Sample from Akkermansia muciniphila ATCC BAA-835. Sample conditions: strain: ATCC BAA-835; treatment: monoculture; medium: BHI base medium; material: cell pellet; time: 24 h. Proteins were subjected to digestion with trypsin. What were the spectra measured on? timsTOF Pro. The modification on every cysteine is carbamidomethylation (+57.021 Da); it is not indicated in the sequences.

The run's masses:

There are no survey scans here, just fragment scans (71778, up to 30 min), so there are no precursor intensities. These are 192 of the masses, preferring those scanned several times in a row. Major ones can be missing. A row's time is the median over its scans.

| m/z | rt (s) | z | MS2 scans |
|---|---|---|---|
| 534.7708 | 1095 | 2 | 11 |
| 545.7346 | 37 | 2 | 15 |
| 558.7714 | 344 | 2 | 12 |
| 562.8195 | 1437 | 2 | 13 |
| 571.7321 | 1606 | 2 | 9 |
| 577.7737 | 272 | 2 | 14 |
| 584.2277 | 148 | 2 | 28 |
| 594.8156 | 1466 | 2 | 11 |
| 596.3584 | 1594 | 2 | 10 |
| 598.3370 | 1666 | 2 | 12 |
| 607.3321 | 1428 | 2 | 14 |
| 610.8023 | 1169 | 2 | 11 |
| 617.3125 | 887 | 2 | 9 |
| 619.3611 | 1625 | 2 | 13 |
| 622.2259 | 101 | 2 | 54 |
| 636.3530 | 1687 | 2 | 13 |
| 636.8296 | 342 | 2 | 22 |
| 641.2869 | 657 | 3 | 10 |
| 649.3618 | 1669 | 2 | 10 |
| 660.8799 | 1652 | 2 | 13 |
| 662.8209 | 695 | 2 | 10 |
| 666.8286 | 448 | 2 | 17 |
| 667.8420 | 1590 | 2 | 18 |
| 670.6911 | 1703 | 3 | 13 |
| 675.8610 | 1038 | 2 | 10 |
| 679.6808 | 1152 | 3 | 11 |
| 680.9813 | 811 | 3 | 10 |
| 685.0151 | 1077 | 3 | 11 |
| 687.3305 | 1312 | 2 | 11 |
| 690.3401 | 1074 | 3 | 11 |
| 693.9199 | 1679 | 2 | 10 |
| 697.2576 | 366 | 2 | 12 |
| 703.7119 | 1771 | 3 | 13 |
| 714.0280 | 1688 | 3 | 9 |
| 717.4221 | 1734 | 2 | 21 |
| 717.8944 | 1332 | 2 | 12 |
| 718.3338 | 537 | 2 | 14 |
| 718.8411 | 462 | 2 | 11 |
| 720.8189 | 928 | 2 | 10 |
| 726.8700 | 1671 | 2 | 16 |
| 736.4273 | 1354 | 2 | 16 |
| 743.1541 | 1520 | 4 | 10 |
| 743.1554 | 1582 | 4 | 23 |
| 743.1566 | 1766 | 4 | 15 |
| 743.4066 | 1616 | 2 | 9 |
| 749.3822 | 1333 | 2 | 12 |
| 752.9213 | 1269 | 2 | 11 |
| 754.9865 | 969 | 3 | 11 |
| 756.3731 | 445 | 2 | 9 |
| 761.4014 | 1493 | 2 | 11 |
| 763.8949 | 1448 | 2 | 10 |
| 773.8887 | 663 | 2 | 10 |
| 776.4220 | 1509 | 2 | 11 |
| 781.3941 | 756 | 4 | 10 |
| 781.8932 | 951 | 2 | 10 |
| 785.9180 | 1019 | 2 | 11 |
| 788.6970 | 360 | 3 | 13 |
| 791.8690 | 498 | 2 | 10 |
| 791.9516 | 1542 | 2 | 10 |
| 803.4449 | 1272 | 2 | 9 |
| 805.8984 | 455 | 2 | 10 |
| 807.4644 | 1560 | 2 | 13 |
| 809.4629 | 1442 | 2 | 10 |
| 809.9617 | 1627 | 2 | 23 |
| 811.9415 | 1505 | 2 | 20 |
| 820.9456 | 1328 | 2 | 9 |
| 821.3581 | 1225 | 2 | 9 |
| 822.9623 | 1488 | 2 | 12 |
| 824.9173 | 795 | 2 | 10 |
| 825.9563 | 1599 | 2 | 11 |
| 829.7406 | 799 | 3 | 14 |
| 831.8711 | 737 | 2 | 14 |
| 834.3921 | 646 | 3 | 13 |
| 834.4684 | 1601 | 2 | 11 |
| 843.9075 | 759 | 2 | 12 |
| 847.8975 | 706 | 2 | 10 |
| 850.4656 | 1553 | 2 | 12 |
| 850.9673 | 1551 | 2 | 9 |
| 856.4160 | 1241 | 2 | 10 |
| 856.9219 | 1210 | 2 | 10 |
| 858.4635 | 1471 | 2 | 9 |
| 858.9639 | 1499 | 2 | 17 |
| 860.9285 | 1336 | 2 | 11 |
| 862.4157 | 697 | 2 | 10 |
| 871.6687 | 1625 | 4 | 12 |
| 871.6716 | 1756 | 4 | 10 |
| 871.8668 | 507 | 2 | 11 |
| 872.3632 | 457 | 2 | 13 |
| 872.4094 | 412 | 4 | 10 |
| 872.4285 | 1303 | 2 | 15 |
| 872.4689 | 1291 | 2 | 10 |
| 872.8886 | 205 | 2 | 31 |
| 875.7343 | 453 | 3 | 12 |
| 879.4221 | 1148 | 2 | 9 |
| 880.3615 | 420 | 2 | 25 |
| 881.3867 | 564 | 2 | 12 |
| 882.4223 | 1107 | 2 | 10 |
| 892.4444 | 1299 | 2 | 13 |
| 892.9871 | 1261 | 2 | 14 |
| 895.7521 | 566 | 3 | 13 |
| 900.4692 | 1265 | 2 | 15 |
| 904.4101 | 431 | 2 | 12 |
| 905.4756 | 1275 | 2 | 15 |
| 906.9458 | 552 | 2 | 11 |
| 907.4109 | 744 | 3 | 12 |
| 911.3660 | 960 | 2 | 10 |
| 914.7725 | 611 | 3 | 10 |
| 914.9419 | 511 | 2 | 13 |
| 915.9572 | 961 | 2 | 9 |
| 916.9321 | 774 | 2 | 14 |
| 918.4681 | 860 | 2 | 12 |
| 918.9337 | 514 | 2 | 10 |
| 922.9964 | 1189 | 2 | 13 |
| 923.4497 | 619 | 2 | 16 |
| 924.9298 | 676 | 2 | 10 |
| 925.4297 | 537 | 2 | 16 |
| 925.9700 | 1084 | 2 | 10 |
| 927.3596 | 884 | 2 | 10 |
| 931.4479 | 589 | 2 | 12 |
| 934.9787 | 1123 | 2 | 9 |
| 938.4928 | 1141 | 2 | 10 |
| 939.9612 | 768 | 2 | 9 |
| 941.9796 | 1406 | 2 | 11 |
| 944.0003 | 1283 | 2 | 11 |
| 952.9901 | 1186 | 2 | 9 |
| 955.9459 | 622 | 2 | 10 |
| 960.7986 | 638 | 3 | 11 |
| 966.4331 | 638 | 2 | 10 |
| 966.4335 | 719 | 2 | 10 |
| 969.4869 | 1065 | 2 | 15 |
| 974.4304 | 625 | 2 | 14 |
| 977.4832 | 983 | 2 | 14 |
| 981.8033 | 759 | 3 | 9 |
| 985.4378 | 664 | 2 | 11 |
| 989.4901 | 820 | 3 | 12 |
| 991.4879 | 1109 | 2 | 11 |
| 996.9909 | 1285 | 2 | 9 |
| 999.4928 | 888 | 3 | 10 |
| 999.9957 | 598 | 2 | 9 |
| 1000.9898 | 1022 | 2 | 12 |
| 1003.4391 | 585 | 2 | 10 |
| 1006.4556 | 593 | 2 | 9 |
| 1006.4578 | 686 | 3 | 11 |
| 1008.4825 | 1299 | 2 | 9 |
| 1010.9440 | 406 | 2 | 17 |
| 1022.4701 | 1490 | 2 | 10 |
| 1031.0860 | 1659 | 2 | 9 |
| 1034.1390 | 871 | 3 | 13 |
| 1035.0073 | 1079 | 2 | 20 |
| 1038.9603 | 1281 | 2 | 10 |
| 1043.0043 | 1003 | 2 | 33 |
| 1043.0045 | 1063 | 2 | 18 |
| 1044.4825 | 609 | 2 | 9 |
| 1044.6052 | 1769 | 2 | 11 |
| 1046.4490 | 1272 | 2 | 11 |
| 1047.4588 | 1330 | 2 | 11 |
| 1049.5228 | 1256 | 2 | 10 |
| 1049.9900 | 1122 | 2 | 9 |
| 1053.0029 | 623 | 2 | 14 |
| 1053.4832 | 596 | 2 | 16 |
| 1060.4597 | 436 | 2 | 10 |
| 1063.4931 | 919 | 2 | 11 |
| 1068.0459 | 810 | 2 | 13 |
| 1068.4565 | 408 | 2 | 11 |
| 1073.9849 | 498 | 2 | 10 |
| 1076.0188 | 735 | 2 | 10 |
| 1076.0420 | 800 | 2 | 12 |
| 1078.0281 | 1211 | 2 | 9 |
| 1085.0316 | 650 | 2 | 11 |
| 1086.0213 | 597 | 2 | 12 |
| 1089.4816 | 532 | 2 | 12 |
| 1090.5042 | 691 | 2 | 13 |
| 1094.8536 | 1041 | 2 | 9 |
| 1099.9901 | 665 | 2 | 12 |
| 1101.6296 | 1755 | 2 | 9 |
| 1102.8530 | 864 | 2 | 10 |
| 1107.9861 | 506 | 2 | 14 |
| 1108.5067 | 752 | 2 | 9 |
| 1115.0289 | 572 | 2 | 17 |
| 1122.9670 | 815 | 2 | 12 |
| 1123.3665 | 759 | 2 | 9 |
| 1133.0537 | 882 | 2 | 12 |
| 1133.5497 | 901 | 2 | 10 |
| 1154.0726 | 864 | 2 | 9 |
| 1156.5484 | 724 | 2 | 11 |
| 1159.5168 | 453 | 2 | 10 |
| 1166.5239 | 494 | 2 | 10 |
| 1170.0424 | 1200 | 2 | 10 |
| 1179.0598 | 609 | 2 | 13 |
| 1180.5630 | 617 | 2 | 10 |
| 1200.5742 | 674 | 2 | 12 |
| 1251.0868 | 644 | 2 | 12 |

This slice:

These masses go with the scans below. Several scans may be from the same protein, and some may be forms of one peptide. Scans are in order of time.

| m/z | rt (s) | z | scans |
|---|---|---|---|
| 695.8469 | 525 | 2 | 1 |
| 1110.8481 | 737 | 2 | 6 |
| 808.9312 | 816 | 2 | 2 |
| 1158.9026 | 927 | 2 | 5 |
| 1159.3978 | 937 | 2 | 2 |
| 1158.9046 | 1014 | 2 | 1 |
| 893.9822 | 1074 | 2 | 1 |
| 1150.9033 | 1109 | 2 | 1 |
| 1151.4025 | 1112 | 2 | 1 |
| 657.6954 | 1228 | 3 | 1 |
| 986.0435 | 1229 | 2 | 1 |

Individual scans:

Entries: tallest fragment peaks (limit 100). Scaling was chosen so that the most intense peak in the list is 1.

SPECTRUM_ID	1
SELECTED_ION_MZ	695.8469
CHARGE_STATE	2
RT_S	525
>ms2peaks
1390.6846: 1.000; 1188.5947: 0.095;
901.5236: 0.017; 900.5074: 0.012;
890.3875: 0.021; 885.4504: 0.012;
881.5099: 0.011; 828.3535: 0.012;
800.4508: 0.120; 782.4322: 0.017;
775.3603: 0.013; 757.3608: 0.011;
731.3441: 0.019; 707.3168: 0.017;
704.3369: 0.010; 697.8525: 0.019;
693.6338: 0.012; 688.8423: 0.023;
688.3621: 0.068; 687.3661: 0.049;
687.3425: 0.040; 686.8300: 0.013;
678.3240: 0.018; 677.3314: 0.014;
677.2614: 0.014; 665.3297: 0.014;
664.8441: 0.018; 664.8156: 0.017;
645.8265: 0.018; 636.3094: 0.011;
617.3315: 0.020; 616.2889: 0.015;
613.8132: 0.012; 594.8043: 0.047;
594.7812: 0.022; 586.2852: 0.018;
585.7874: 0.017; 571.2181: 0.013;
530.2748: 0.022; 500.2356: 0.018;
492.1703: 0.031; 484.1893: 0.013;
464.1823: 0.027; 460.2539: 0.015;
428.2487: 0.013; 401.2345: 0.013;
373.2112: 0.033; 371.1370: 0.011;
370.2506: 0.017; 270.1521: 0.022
What each peak is:
| m/z | ion |
|---|---|
| 373.21 | y3 +PEK |
| 687.37 | y6 +ADK |
| 800.45 | y7 +I |
| 530.27 | y9²⁺ +CV |
| 1188.59 | y10 +E |
| 594.80 | y10²⁺ |
| 492.17 | b4 |
| 704.34 | b6 +VI |
| 775.36 | b7 +A |
| 890.39 | b8 +D |
| 782.43 | y7-H2O |
| 881.51 | y8-H2O |
| 585.79 | y10-H2O²⁺ |
| 586.29 | y10-NH3²⁺ |
| 636.31 | y11-H2O²⁺ |
| 757.36 | b7-H2O |
| 464.18 | a4 |
| 686.83 | precursor-H2O²⁺ |
| 687.34 | precursor-NH3²⁺ |
| 1390.68 | precursor |
| 428.25 | IADK internal |
Best match: TTECVIADKPEK
How sure: 0.99

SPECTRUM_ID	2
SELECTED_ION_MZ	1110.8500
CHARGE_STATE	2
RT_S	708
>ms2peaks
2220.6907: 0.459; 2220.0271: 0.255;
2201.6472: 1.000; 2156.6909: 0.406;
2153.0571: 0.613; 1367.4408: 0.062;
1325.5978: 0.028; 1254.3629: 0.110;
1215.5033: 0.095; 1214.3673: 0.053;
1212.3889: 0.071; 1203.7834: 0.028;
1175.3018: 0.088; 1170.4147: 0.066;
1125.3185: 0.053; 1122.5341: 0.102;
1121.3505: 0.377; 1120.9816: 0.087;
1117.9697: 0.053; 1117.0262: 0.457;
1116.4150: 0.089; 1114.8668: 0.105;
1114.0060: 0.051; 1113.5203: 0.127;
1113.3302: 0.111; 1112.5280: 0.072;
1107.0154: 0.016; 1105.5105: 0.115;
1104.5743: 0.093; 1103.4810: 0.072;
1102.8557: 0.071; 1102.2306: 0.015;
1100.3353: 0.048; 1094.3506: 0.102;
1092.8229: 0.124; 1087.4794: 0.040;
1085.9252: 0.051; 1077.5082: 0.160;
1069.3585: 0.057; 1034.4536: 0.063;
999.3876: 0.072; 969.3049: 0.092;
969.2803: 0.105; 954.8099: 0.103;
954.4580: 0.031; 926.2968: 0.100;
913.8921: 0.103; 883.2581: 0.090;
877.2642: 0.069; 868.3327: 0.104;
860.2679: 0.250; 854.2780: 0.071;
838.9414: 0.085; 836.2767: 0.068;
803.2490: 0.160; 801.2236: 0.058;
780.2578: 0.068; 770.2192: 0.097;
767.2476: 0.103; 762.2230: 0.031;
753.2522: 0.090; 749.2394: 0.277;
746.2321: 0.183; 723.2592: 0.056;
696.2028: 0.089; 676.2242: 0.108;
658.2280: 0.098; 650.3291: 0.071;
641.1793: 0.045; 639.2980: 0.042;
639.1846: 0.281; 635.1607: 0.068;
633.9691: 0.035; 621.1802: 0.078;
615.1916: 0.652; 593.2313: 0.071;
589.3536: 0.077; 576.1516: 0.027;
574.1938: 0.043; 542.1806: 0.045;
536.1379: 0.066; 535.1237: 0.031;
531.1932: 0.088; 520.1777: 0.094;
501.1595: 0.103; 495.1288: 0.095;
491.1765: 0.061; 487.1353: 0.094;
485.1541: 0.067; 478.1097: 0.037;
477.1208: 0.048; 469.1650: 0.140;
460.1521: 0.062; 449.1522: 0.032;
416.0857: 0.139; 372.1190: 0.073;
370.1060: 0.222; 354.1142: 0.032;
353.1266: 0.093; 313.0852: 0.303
What each peak is:
| m/z | ion |
|---|---|
| 313.09 | y2 +M(diox)M |
| 370.11 | y3 +G |
| 501.16 | y4 +M |
| 615.19 | y6 +GG |
| 746.23 | y7 +M |
| 803.25 | y8 +G |
| 860.27 | y9 +G |
| 1121.35 | y12 +GGM(ox) |
| 1367.44 | y14 +DM |
| 495.13 | b4 |
| 639.18 | b6 +GS |
| 696.20 | b7 +G |
| 767.25 | b8 +A |
| 854.28 | b9 +S |
| 969.30 | b10 +D |
| 1100.34 | b11 +M |
| 1214.37 | b13 +GG |
| 477.12 | b4-H2O |
| 621.18 | b6-H2O |
| 749.24 | b8-H2O |
| 836.28 | b9-H2O |
| 2220.69 | precursor |
Best match: SCSCGSGASDMGGM(ox)GGMGGMGM(diox)M
How sure: 0.80
Also possible: SCSCGSGASDMGGM(ox)GGMGGMGMM(diox) (0.10)

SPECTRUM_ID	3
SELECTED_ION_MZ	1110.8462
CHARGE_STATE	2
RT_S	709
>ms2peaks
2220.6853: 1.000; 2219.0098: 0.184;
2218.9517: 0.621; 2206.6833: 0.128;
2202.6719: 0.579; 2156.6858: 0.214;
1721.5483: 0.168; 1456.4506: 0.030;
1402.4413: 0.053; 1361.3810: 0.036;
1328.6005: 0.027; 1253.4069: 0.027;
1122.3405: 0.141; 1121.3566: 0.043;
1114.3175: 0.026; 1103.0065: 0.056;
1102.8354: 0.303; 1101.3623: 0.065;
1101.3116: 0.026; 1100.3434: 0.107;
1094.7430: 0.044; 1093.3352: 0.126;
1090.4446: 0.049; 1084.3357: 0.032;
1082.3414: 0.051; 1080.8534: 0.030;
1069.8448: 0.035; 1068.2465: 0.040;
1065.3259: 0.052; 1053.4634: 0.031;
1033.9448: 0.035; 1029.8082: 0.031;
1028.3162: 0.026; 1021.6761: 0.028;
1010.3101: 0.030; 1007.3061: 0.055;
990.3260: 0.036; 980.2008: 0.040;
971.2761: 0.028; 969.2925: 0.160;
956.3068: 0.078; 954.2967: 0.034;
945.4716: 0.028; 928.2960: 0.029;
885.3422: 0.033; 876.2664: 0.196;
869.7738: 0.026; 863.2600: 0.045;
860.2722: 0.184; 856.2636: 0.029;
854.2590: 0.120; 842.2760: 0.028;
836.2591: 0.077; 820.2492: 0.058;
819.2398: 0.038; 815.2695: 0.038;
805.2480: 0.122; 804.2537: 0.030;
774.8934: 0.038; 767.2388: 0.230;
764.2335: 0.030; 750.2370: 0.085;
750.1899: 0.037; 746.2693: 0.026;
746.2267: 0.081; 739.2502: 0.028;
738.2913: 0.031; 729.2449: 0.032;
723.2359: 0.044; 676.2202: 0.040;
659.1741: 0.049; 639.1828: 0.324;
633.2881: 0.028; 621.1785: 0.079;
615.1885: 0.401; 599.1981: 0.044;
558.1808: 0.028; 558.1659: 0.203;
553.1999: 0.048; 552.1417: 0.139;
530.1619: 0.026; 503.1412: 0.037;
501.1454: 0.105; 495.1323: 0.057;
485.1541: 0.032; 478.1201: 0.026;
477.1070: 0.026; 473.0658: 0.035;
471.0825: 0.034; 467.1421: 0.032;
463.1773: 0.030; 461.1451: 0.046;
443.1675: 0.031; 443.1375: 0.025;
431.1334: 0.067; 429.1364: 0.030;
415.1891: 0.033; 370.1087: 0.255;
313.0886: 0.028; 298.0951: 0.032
What each peak is:
| m/z | ion |
|---|---|
| 313.09 | y2 +M(diox)M |
| 370.11 | y3 +G |
| 501.15 | y4 +M |
| 558.17 | y5 +G |
| 615.19 | y6 +G |
| 746.23 | y7 +M |
| 860.27 | y9 +GG |
| 1007.31 | y10 +M(ox) |
| 1121.36 | y12 +GG |
| 495.13 | b4 |
| 552.14 | b5 +G |
| 639.18 | b6 +S |
| 767.24 | b8 +GA |
| 854.26 | b9 +S |
| 969.29 | b10 +D |
| 1100.34 | b11 +M |
| 621.18 | b6-H2O |
| 836.26 | b9-H2O |
| 1082.34 | b11-H2O |
| 739.25 | a8 |
| 2220.69 | precursor |
Best match: SCSCGSGASDMGGM(ox)GGMGGMGM(diox)M
How sure: 0.45
Also possible: SCSCGSGASDMGGMGGM(ox)GGMGM(diox)M (0.40); anything else (0.15)

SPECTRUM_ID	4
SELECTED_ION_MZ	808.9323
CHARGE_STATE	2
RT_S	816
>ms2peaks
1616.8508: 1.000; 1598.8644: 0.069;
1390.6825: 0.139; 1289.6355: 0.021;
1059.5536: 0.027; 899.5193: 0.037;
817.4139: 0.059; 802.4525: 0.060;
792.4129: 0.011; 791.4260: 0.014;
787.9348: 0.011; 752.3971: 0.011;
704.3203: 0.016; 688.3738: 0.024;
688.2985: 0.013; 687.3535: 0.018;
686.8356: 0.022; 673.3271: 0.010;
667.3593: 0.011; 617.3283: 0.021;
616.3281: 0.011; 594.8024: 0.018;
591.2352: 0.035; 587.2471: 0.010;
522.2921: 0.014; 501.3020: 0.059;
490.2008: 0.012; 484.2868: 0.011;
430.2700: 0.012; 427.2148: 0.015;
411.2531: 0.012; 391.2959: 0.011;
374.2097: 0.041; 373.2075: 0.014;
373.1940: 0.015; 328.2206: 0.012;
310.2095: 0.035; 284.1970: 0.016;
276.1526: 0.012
Relative to scan 1, this peptide measures about 226.17 Da heavier. Recurring here: that scan's y3, y6 and y10²⁺.
What each peak is:
| m/z | ion |
|---|---|
| 276.15 | y2 +EK |
| 373.21 | y3 +P |
| 501.30 | y4 +K |
| 616.33 | y5 +D |
| 687.35 | y6 +A |
| 899.52 | y8 +VI |
| 1059.55 | y9 +C |
| 594.80 | y10²⁺ +E |
| 1289.64 | y11 +T |
| 1390.68 | y12 +T |
| 752.40 | y13²⁺ +L |
| 328.22 | b3 +LLT |
| 817.41 | b7 |
| 686.84 | y12-H2O²⁺ |
| 310.21 | b3-H2O |
| 411.25 | b4-H2O |
| 1616.85 | precursor |
| 284.20 | VIA internal |
Best match: LLTTECVIADKPEK
How sure: 0.99

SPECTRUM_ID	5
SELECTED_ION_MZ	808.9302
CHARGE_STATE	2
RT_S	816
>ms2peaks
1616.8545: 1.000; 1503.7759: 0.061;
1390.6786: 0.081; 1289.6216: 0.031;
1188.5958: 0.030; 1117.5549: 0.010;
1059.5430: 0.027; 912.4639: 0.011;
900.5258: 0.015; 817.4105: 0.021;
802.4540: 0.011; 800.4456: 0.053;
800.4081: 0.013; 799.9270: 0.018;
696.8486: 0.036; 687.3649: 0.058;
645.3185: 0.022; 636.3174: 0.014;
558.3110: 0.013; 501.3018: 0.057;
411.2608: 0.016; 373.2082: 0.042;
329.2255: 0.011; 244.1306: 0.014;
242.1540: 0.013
Same precursor as scan 4 and at about the same time. The peaks in common include that scan's b7, y3, y4, y6, y9, y11 and y12.
What each peak is:
| m/z | ion |
|---|---|
| 373.21 | y3 +PEK |
| 501.30 | y4 +K |
| 687.36 | y6 +AD |
| 800.45 | y7 +I |
| 1059.54 | y9 +CV |
| 1188.60 | y10 +E |
| 1289.62 | y11 +T |
| 645.32 | y11²⁺ |
| 1390.68 | y12 +T |
| 1503.78 | y13 +L |
| 558.31 | b5 |
| 817.41 | b7 +CV |
| 636.32 | y11-H2O²⁺ |
| 411.26 | b4-H2O |
| 799.93 | precursor-H2O²⁺ |
| 800.41 | precursor-NH3²⁺ |
| 1616.85 | precursor |
Best match: LLTTECVIADKPEK
How sure: 0.99

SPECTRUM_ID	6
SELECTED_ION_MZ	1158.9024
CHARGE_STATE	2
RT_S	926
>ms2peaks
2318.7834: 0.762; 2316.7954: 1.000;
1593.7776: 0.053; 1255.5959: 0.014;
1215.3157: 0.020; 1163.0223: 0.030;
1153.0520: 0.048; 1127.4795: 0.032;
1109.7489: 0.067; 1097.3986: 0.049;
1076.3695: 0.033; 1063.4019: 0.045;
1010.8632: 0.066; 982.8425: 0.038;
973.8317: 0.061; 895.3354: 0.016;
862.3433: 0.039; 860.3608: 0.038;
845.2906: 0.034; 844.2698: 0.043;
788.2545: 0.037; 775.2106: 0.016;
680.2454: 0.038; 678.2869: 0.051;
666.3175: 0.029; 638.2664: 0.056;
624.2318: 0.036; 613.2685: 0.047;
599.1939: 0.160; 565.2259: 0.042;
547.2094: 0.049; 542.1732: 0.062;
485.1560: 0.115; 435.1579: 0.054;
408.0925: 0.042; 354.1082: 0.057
What each peak is:
| m/z | ion |
|---|---|
| 354.11 | y3 +GMM(ox) |
| 485.16 | y4 +M |
| 542.17 | y5 +G |
| 599.19 | y6 +G |
| 844.27 | y9 +GGM |
| 680.25 | b6 |
| 895.34 | b9 +SGA |
| 1097.40 | b11 +SD |
| 1010.86 | b22²⁺ |
| 1076.37 | b23²⁺ +M |
| 973.83 | b21-NH3²⁺ |
| 2316.80 | precursor |
Best match: KSCSCGSGASDMGGMGGMGGMGMM(ox)
How sure: 0.80
Also possible: KSCSCGSGASDMGGMGGMGGMGM(ox)M (0.10); anything else (0.10)

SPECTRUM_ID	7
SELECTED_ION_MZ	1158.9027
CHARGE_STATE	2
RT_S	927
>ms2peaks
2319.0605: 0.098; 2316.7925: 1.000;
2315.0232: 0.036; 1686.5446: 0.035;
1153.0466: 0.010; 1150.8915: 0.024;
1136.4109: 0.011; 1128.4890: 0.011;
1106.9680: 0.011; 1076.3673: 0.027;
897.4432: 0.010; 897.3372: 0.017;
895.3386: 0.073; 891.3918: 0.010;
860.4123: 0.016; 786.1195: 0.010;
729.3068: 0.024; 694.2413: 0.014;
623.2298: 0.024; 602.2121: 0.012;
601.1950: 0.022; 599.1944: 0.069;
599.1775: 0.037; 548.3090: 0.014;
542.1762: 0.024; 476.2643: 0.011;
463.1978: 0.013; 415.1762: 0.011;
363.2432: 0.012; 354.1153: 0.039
What each peak is:
| m/z | ion |
|---|---|
| 354.12 | y3 +GMM(ox) |
| 542.18 | y5 +GM |
| 599.19 | y6 +G |
| 463.20 | b4 |
| 623.23 | b5 +C |
| 895.34 | b9 |
| 1076.37 | b23²⁺ |
| 2316.79 | precursor |
Best match: KSCSCGSGASDMGGMGGMGGMGMM(ox)
How sure: 0.50
Also possible: KSCSCGSGASDMGGMGGMGGMGM(ox)M (0.30); anything else (0.20)

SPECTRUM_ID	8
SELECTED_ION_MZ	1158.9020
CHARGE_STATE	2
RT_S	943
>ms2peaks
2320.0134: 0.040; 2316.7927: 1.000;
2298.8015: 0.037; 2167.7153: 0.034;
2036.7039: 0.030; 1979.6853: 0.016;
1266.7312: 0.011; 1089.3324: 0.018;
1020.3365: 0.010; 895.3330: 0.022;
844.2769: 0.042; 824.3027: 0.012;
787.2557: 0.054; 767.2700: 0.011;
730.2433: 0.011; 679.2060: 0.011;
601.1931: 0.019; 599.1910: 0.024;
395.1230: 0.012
What each peak is:
| m/z | ion |
|---|---|
| 599.19 | y6 |
| 730.24 | y7 +M |
| 787.26 | y8 +G |
| 844.28 | y9 +G |
| 767.27 | b7 |
| 824.30 | b8 +G |
| 895.33 | b9 +A |
| 1979.69 | b21 |
| 2036.70 | b22 +G |
| 2167.72 | b23 +M |
| 2316.79 | precursor |
Best match: KSCSCGSGASDMGGMGGMGGM(ox)GMM
How sure: 0.55
Also possible: KSCSCGSGASDMGGMGGM(ox)GGMGMM (0.15); KSCSCGSGASDMGGMGGMGGMGMM(ox) (0.10); KSCSCGSGASDMGGMGGMGGMGM(ox)M (0.10)

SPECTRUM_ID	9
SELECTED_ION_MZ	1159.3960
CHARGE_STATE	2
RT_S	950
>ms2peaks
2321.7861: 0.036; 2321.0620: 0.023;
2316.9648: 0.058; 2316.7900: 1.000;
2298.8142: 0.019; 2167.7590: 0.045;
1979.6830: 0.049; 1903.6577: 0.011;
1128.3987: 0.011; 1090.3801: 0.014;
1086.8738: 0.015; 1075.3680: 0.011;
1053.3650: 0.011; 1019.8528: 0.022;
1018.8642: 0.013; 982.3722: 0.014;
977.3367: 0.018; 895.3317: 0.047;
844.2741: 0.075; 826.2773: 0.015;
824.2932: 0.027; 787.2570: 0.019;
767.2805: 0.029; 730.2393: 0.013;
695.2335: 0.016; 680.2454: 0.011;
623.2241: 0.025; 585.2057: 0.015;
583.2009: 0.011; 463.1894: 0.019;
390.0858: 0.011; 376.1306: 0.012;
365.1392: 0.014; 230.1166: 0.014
What each peak is:
| m/z | ion |
|---|---|
| 583.20 | y6 |
| 730.24 | y7 +M(ox) |
| 787.26 | y8 +G |
| 844.27 | y9 +G |
| 463.19 | b4 |
| 623.22 | b5 +C |
| 680.25 | b6 +G |
| 767.28 | b7 +S |
| 824.29 | b8 +G |
| 895.33 | b9 +A |
| 982.37 | b10 +S |
| 1979.68 | b21 |
| 1018.86 | b22²⁺ +G |
| 2167.76 | b23 +M |
| 1075.37 | b23-H2O²⁺ |
| 2316.79 | precursor |
Best match: KSCSCGSGASDMGGMGGM(ox)GGMGMM with an M+1 precursor
How sure: 0.90

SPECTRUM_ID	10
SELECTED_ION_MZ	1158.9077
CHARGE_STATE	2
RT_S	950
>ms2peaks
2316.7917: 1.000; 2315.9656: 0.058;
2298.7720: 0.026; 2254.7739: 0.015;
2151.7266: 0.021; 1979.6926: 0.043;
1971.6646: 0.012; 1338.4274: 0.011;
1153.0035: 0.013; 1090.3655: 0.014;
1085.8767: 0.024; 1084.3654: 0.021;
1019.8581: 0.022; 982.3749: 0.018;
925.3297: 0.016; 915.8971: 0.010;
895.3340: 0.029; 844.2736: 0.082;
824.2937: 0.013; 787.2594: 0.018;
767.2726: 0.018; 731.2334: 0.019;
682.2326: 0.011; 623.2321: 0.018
What each peak is:
| m/z | ion |
|---|---|
| 787.26 | y8 |
| 844.27 | y9 +G |
| 623.23 | b5 |
| 767.27 | b7 +GS |
| 824.29 | b8 +G |
| 895.33 | b9 +A |
| 982.37 | b10 +S |
| 1979.69 | b21 |
| 1084.37 | b23²⁺ +GM |
| 2316.79 | precursor |
Best match: KSCSCGSGASDMGGMGGM(ox)GGMGMM
How sure: 0.40
Also possible: KSCSCGSGASDMGGMGGMGGM(ox)GMM (0.25); KSCSCGSGASDMGGMGGMGGMGM(ox)M (0.15); KSCSCGSGASDMGGMGGMGGMGMM(ox) (0.05)

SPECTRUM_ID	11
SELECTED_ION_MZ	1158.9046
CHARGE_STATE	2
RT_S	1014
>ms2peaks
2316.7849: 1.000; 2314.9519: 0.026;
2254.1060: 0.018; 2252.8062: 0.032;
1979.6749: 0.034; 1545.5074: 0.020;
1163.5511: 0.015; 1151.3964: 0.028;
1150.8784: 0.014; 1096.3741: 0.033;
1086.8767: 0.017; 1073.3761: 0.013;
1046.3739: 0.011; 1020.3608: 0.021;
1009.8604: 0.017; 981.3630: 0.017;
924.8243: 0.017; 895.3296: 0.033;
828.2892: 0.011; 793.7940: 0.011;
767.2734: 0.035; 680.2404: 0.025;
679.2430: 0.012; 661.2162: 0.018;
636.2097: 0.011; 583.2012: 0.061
What each peak is:
| m/z | ion |
|---|---|
| 583.20 | y6 |
| 828.29 | y9 +GGM |
| 1073.38 | y12 +GGM |
| 680.24 | b6 |
| 767.27 | b7 +S |
| 895.33 | b9 +GA |
| 924.82 | b20²⁺ |
| 1979.67 | b21 +M |
| 1009.86 | b22-H2O²⁺ |
| 2316.78 | precursor |
Best match: KSCSCGSGASDM(ox)GGMGGMGGMGMM
How sure: 0.70
Also possible: KSCSCGSGASDMGGM(ox)GGMGGMGMM (0.15)

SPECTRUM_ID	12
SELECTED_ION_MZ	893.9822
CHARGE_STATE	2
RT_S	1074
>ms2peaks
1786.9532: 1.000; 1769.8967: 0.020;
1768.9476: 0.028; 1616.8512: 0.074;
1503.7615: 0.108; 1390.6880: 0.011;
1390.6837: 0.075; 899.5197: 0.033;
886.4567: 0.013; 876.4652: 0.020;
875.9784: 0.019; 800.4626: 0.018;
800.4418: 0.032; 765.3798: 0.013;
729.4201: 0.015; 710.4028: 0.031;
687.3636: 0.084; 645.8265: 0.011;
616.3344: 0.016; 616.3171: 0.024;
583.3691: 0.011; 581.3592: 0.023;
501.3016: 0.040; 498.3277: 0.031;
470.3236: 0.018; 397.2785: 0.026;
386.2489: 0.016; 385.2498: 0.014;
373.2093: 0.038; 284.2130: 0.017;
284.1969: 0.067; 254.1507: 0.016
Compared with scan 4, this peptide measures about 170.10 Da heavier. Recurring here: that scan's y3, y4, y5, y6, y8 and y12. Moved by the same mass: scan 4's b3 to 498.33 (b5 here).
What each peak is:
| m/z | ion |
|---|---|
| 373.21 | y3 +PEK |
| 501.30 | y4 +K |
| 616.33 | y5 +D |
| 687.36 | y6 +A |
| 800.44 | y7 +I |
| 899.52 | y8 +V |
| 1390.69 | y12 |
| 1503.76 | y13 +L |
| 1616.85 | y14 +L |
| 284.20 | b3 +GLL |
| 397.28 | b4 +L |
| 498.33 | b5 +T |
| 581.36 | b6-H2O |
| 710.40 | b7-H2O |
| 1786.95 | precursor |
Best match: GLLLTTECVIADKPEK
How sure: 0.99

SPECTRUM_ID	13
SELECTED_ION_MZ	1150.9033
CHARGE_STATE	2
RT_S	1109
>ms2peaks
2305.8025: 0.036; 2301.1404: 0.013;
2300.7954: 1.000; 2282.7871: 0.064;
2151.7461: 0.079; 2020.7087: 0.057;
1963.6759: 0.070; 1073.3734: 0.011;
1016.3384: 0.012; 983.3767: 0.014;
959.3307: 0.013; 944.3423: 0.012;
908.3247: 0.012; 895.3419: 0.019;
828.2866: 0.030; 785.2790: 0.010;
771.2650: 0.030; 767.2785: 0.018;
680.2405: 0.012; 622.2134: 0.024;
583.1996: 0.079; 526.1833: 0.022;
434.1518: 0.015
What each peak is:
| m/z | ion |
|---|---|
| 526.18 | y5 |
| 583.20 | y6 +G |
| 771.27 | y8 +GM |
| 828.29 | y9 +G |
| 959.33 | y10 +M |
| 1016.34 | y11 +G |
| 1073.37 | y12 +G |
| 680.24 | b6 |
| 767.28 | b7 +S |
| 895.34 | b9 +GA |
| 1963.68 | b21 |
| 2020.71 | b22 +G |
| 2151.75 | b23 +M |
| 785.28 | b17-H2O²⁺ |
| 908.32 | b20-NH3²⁺ |
| 2300.80 | precursor |
Best match: KSCSCGSGASDMGGMGGMGGMGMM
How sure: 0.99

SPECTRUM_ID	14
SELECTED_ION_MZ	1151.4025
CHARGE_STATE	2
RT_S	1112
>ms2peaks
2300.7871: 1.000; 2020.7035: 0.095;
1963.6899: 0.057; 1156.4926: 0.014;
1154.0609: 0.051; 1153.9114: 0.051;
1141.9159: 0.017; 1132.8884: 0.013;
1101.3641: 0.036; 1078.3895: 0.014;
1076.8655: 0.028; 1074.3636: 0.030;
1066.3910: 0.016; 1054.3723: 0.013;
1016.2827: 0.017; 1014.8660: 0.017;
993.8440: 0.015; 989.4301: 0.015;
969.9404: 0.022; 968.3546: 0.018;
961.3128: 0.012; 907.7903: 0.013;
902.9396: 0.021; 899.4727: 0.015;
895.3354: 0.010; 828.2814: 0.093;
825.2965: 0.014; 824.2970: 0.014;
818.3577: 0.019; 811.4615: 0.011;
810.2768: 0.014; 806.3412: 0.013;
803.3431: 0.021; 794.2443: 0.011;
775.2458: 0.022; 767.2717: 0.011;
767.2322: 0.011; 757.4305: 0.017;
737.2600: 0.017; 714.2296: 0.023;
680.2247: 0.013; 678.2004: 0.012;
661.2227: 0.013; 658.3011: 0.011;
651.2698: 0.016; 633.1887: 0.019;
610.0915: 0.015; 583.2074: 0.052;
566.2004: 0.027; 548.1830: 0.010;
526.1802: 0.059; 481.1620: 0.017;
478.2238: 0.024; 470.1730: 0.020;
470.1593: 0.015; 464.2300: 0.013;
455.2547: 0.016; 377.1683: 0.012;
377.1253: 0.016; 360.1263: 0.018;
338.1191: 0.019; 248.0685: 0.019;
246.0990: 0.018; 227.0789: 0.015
What each peak is:
| m/z | ion |
|---|---|
| 338.12 | y3 +GMM |
| 526.18 | y5 +GM |
| 583.21 | y6 +G |
| 828.28 | y9 +GGM |
| 767.27 | b7 |
| 824.30 | b8 +G |
| 895.34 | b9 +A |
| 737.26 | b15²⁺ |
| 1963.69 | b21 |
| 2020.70 | b22 +G |
| 2300.79 | precursor |
| 825.30 | b8+i |
Best match: KSCSCGSGASDMGGMGGMGGMGMM with an M+1 precursor
How sure: 0.90

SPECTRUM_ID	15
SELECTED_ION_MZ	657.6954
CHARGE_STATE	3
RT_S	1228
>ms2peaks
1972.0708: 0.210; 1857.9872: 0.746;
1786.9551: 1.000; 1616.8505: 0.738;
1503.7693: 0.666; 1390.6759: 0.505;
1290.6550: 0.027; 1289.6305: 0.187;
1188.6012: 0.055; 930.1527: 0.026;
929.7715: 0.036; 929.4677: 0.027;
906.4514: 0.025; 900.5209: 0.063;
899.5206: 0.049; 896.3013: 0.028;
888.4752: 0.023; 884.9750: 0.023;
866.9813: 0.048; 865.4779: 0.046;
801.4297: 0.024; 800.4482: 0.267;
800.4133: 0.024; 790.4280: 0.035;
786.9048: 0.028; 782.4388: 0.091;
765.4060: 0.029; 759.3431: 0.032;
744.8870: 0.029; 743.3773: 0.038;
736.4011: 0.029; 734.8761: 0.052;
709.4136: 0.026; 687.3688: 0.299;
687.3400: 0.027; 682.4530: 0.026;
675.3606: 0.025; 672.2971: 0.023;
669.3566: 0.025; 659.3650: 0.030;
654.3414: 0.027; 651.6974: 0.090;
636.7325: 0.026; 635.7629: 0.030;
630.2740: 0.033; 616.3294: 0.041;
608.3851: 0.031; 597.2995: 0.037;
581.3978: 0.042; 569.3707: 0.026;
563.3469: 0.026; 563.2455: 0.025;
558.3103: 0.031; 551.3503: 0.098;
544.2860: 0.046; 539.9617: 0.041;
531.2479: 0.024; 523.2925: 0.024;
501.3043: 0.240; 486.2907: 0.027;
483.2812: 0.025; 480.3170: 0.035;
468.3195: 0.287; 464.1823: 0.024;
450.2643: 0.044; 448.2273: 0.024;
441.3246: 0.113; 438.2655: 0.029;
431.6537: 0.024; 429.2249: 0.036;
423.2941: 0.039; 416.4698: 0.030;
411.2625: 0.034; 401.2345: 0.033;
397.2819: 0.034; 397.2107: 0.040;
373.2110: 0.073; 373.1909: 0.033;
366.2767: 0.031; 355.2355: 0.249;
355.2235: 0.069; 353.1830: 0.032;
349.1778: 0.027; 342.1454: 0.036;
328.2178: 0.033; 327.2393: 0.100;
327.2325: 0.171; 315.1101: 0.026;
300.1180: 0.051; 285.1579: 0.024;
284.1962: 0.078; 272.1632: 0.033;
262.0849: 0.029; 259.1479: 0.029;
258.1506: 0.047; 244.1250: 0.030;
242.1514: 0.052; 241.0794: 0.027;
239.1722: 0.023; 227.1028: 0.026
Compared with scan 12, the neutral mass is about 184.11 Da heavier. The peaks in common include that scan's y4, y5, y6, y7, y8, y12, y13 and y14. Shifted by that mass: scan 12's b3 to 468.32 (b5 here), b4 to 581.40 (b6 here), b5 to 682.45 (b7 here).
What each peak is:
| m/z | ion |
|---|---|
| 373.21 | y3 +PEK |
| 501.30 | y4 +K |
| 616.33 | y5 +D |
| 687.37 | y6 +A |
| 800.45 | y7 +I |
| 899.52 | y8 +V |
| 450.26 | y8²⁺ |
| 1188.60 | y10 +EC |
| 1289.63 | y11 +T |
| 1390.68 | y12 +T |
| 1503.77 | y13 +L |
| 1616.85 | y14 +L |
| 865.48 | y15²⁺ +L |
| 1786.96 | y16 +G |
| 1857.99 | y17 +A |
| 242.15 | b3 +IAG |
| 355.24 | b4 +L |
| 468.32 | b5 +L |
| 581.40 | b6 +L |
| 682.45 | b7 +T |
| 669.36 | y6-H2O |
| 782.44 | y7-H2O |
| 687.34 | y12-NH3²⁺ |
| 743.38 | y13-H2O²⁺ |
| 800.41 | y14-NH3²⁺ |
| 884.98 | y16-H2O²⁺ |
| 327.24 | a4 |
| 651.70 | precursor-H2O³⁺ |
| 227.10 | PE internal |
| 284.20 | GLL internal |
| 373.19 | CVI internal |
| 397.28 | GLLL internal |
Best match: IAGLLLTTECVIADKPEK
How sure: 0.99

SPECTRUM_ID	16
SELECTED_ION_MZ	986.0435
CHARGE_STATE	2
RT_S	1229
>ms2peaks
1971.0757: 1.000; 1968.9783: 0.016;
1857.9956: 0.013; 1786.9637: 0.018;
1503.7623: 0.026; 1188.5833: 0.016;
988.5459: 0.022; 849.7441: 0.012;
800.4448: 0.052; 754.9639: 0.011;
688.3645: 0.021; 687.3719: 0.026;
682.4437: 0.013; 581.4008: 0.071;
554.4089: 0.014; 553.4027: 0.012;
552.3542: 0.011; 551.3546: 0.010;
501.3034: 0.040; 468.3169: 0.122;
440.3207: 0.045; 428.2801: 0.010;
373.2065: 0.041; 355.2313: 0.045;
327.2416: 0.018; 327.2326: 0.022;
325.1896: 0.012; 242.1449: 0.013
Same neutral mass as scan 15, at another charge and at about the same time. The peaks in common include that scan's y3, y4, y6, y7, y10, y13, y16 and y17.
What each peak is:
| m/z | ion |
|---|---|
| 373.21 | y3 +PEK |
| 501.30 | y4 +K |
| 687.37 | y6 +AD |
| 800.44 | y7 +I |
| 1188.58 | y10 +ECV |
| 1503.76 | y13 +LTT |
| 1786.96 | y16 +GLL |
| 1858.00 | y17 +A |
| 355.23 | b4 |
| 468.32 | b5 +L |
| 581.40 | b6 +L |
| 682.44 | b7 +T |
| 440.32 | a5 |
| 553.40 | a6 |
| 1971.08 | precursor |
Best match: IAGLLLTTECVIADKPEK
How sure: 0.99

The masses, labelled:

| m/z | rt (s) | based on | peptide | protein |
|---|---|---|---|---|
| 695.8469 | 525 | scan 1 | TTECVIADKPEK | groEL |
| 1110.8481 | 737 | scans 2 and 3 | SCSCGSGASDMGGM(ox)GGMGGMGM(diox)M (site uncertain) | groEL |
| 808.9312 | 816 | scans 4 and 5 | LLTTECVIADKPEK | groEL |
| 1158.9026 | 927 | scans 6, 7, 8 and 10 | KSCSCGSGASDMGGMGGMGGMGMM(ox) (site uncertain) | groEL |
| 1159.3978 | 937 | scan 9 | KSCSCGSGASDMGGMGGM(ox)GGMGMM with an M+1 precursor | groEL |
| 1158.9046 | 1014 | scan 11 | KSCSCGSGASDM(ox)GGMGGMGGMGMM (site uncertain) | groEL |
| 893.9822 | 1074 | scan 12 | GLLLTTECVIADKPEK | groEL |
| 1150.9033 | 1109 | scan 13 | KSCSCGSGASDMGGMGGMGGMGMM | groEL |
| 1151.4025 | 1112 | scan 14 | KSCSCGSGASDMGGMGGMGGMGMM with an M+1 precursor | groEL |
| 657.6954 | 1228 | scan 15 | IAGLLLTTECVIADKPEK | groEL |
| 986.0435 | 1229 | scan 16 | IAGLLLTTECVIADKPEK | groEL |

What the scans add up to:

- Scans 1, 2, 3, 4, 5, 6, 7, 8, 9, 10, 11, 12, 13, 14, 15 and 16: 6 peptides of Chaperonin GroEL (groEL, B2UKV8). These scans cover residues 509-550 of its 550 residues.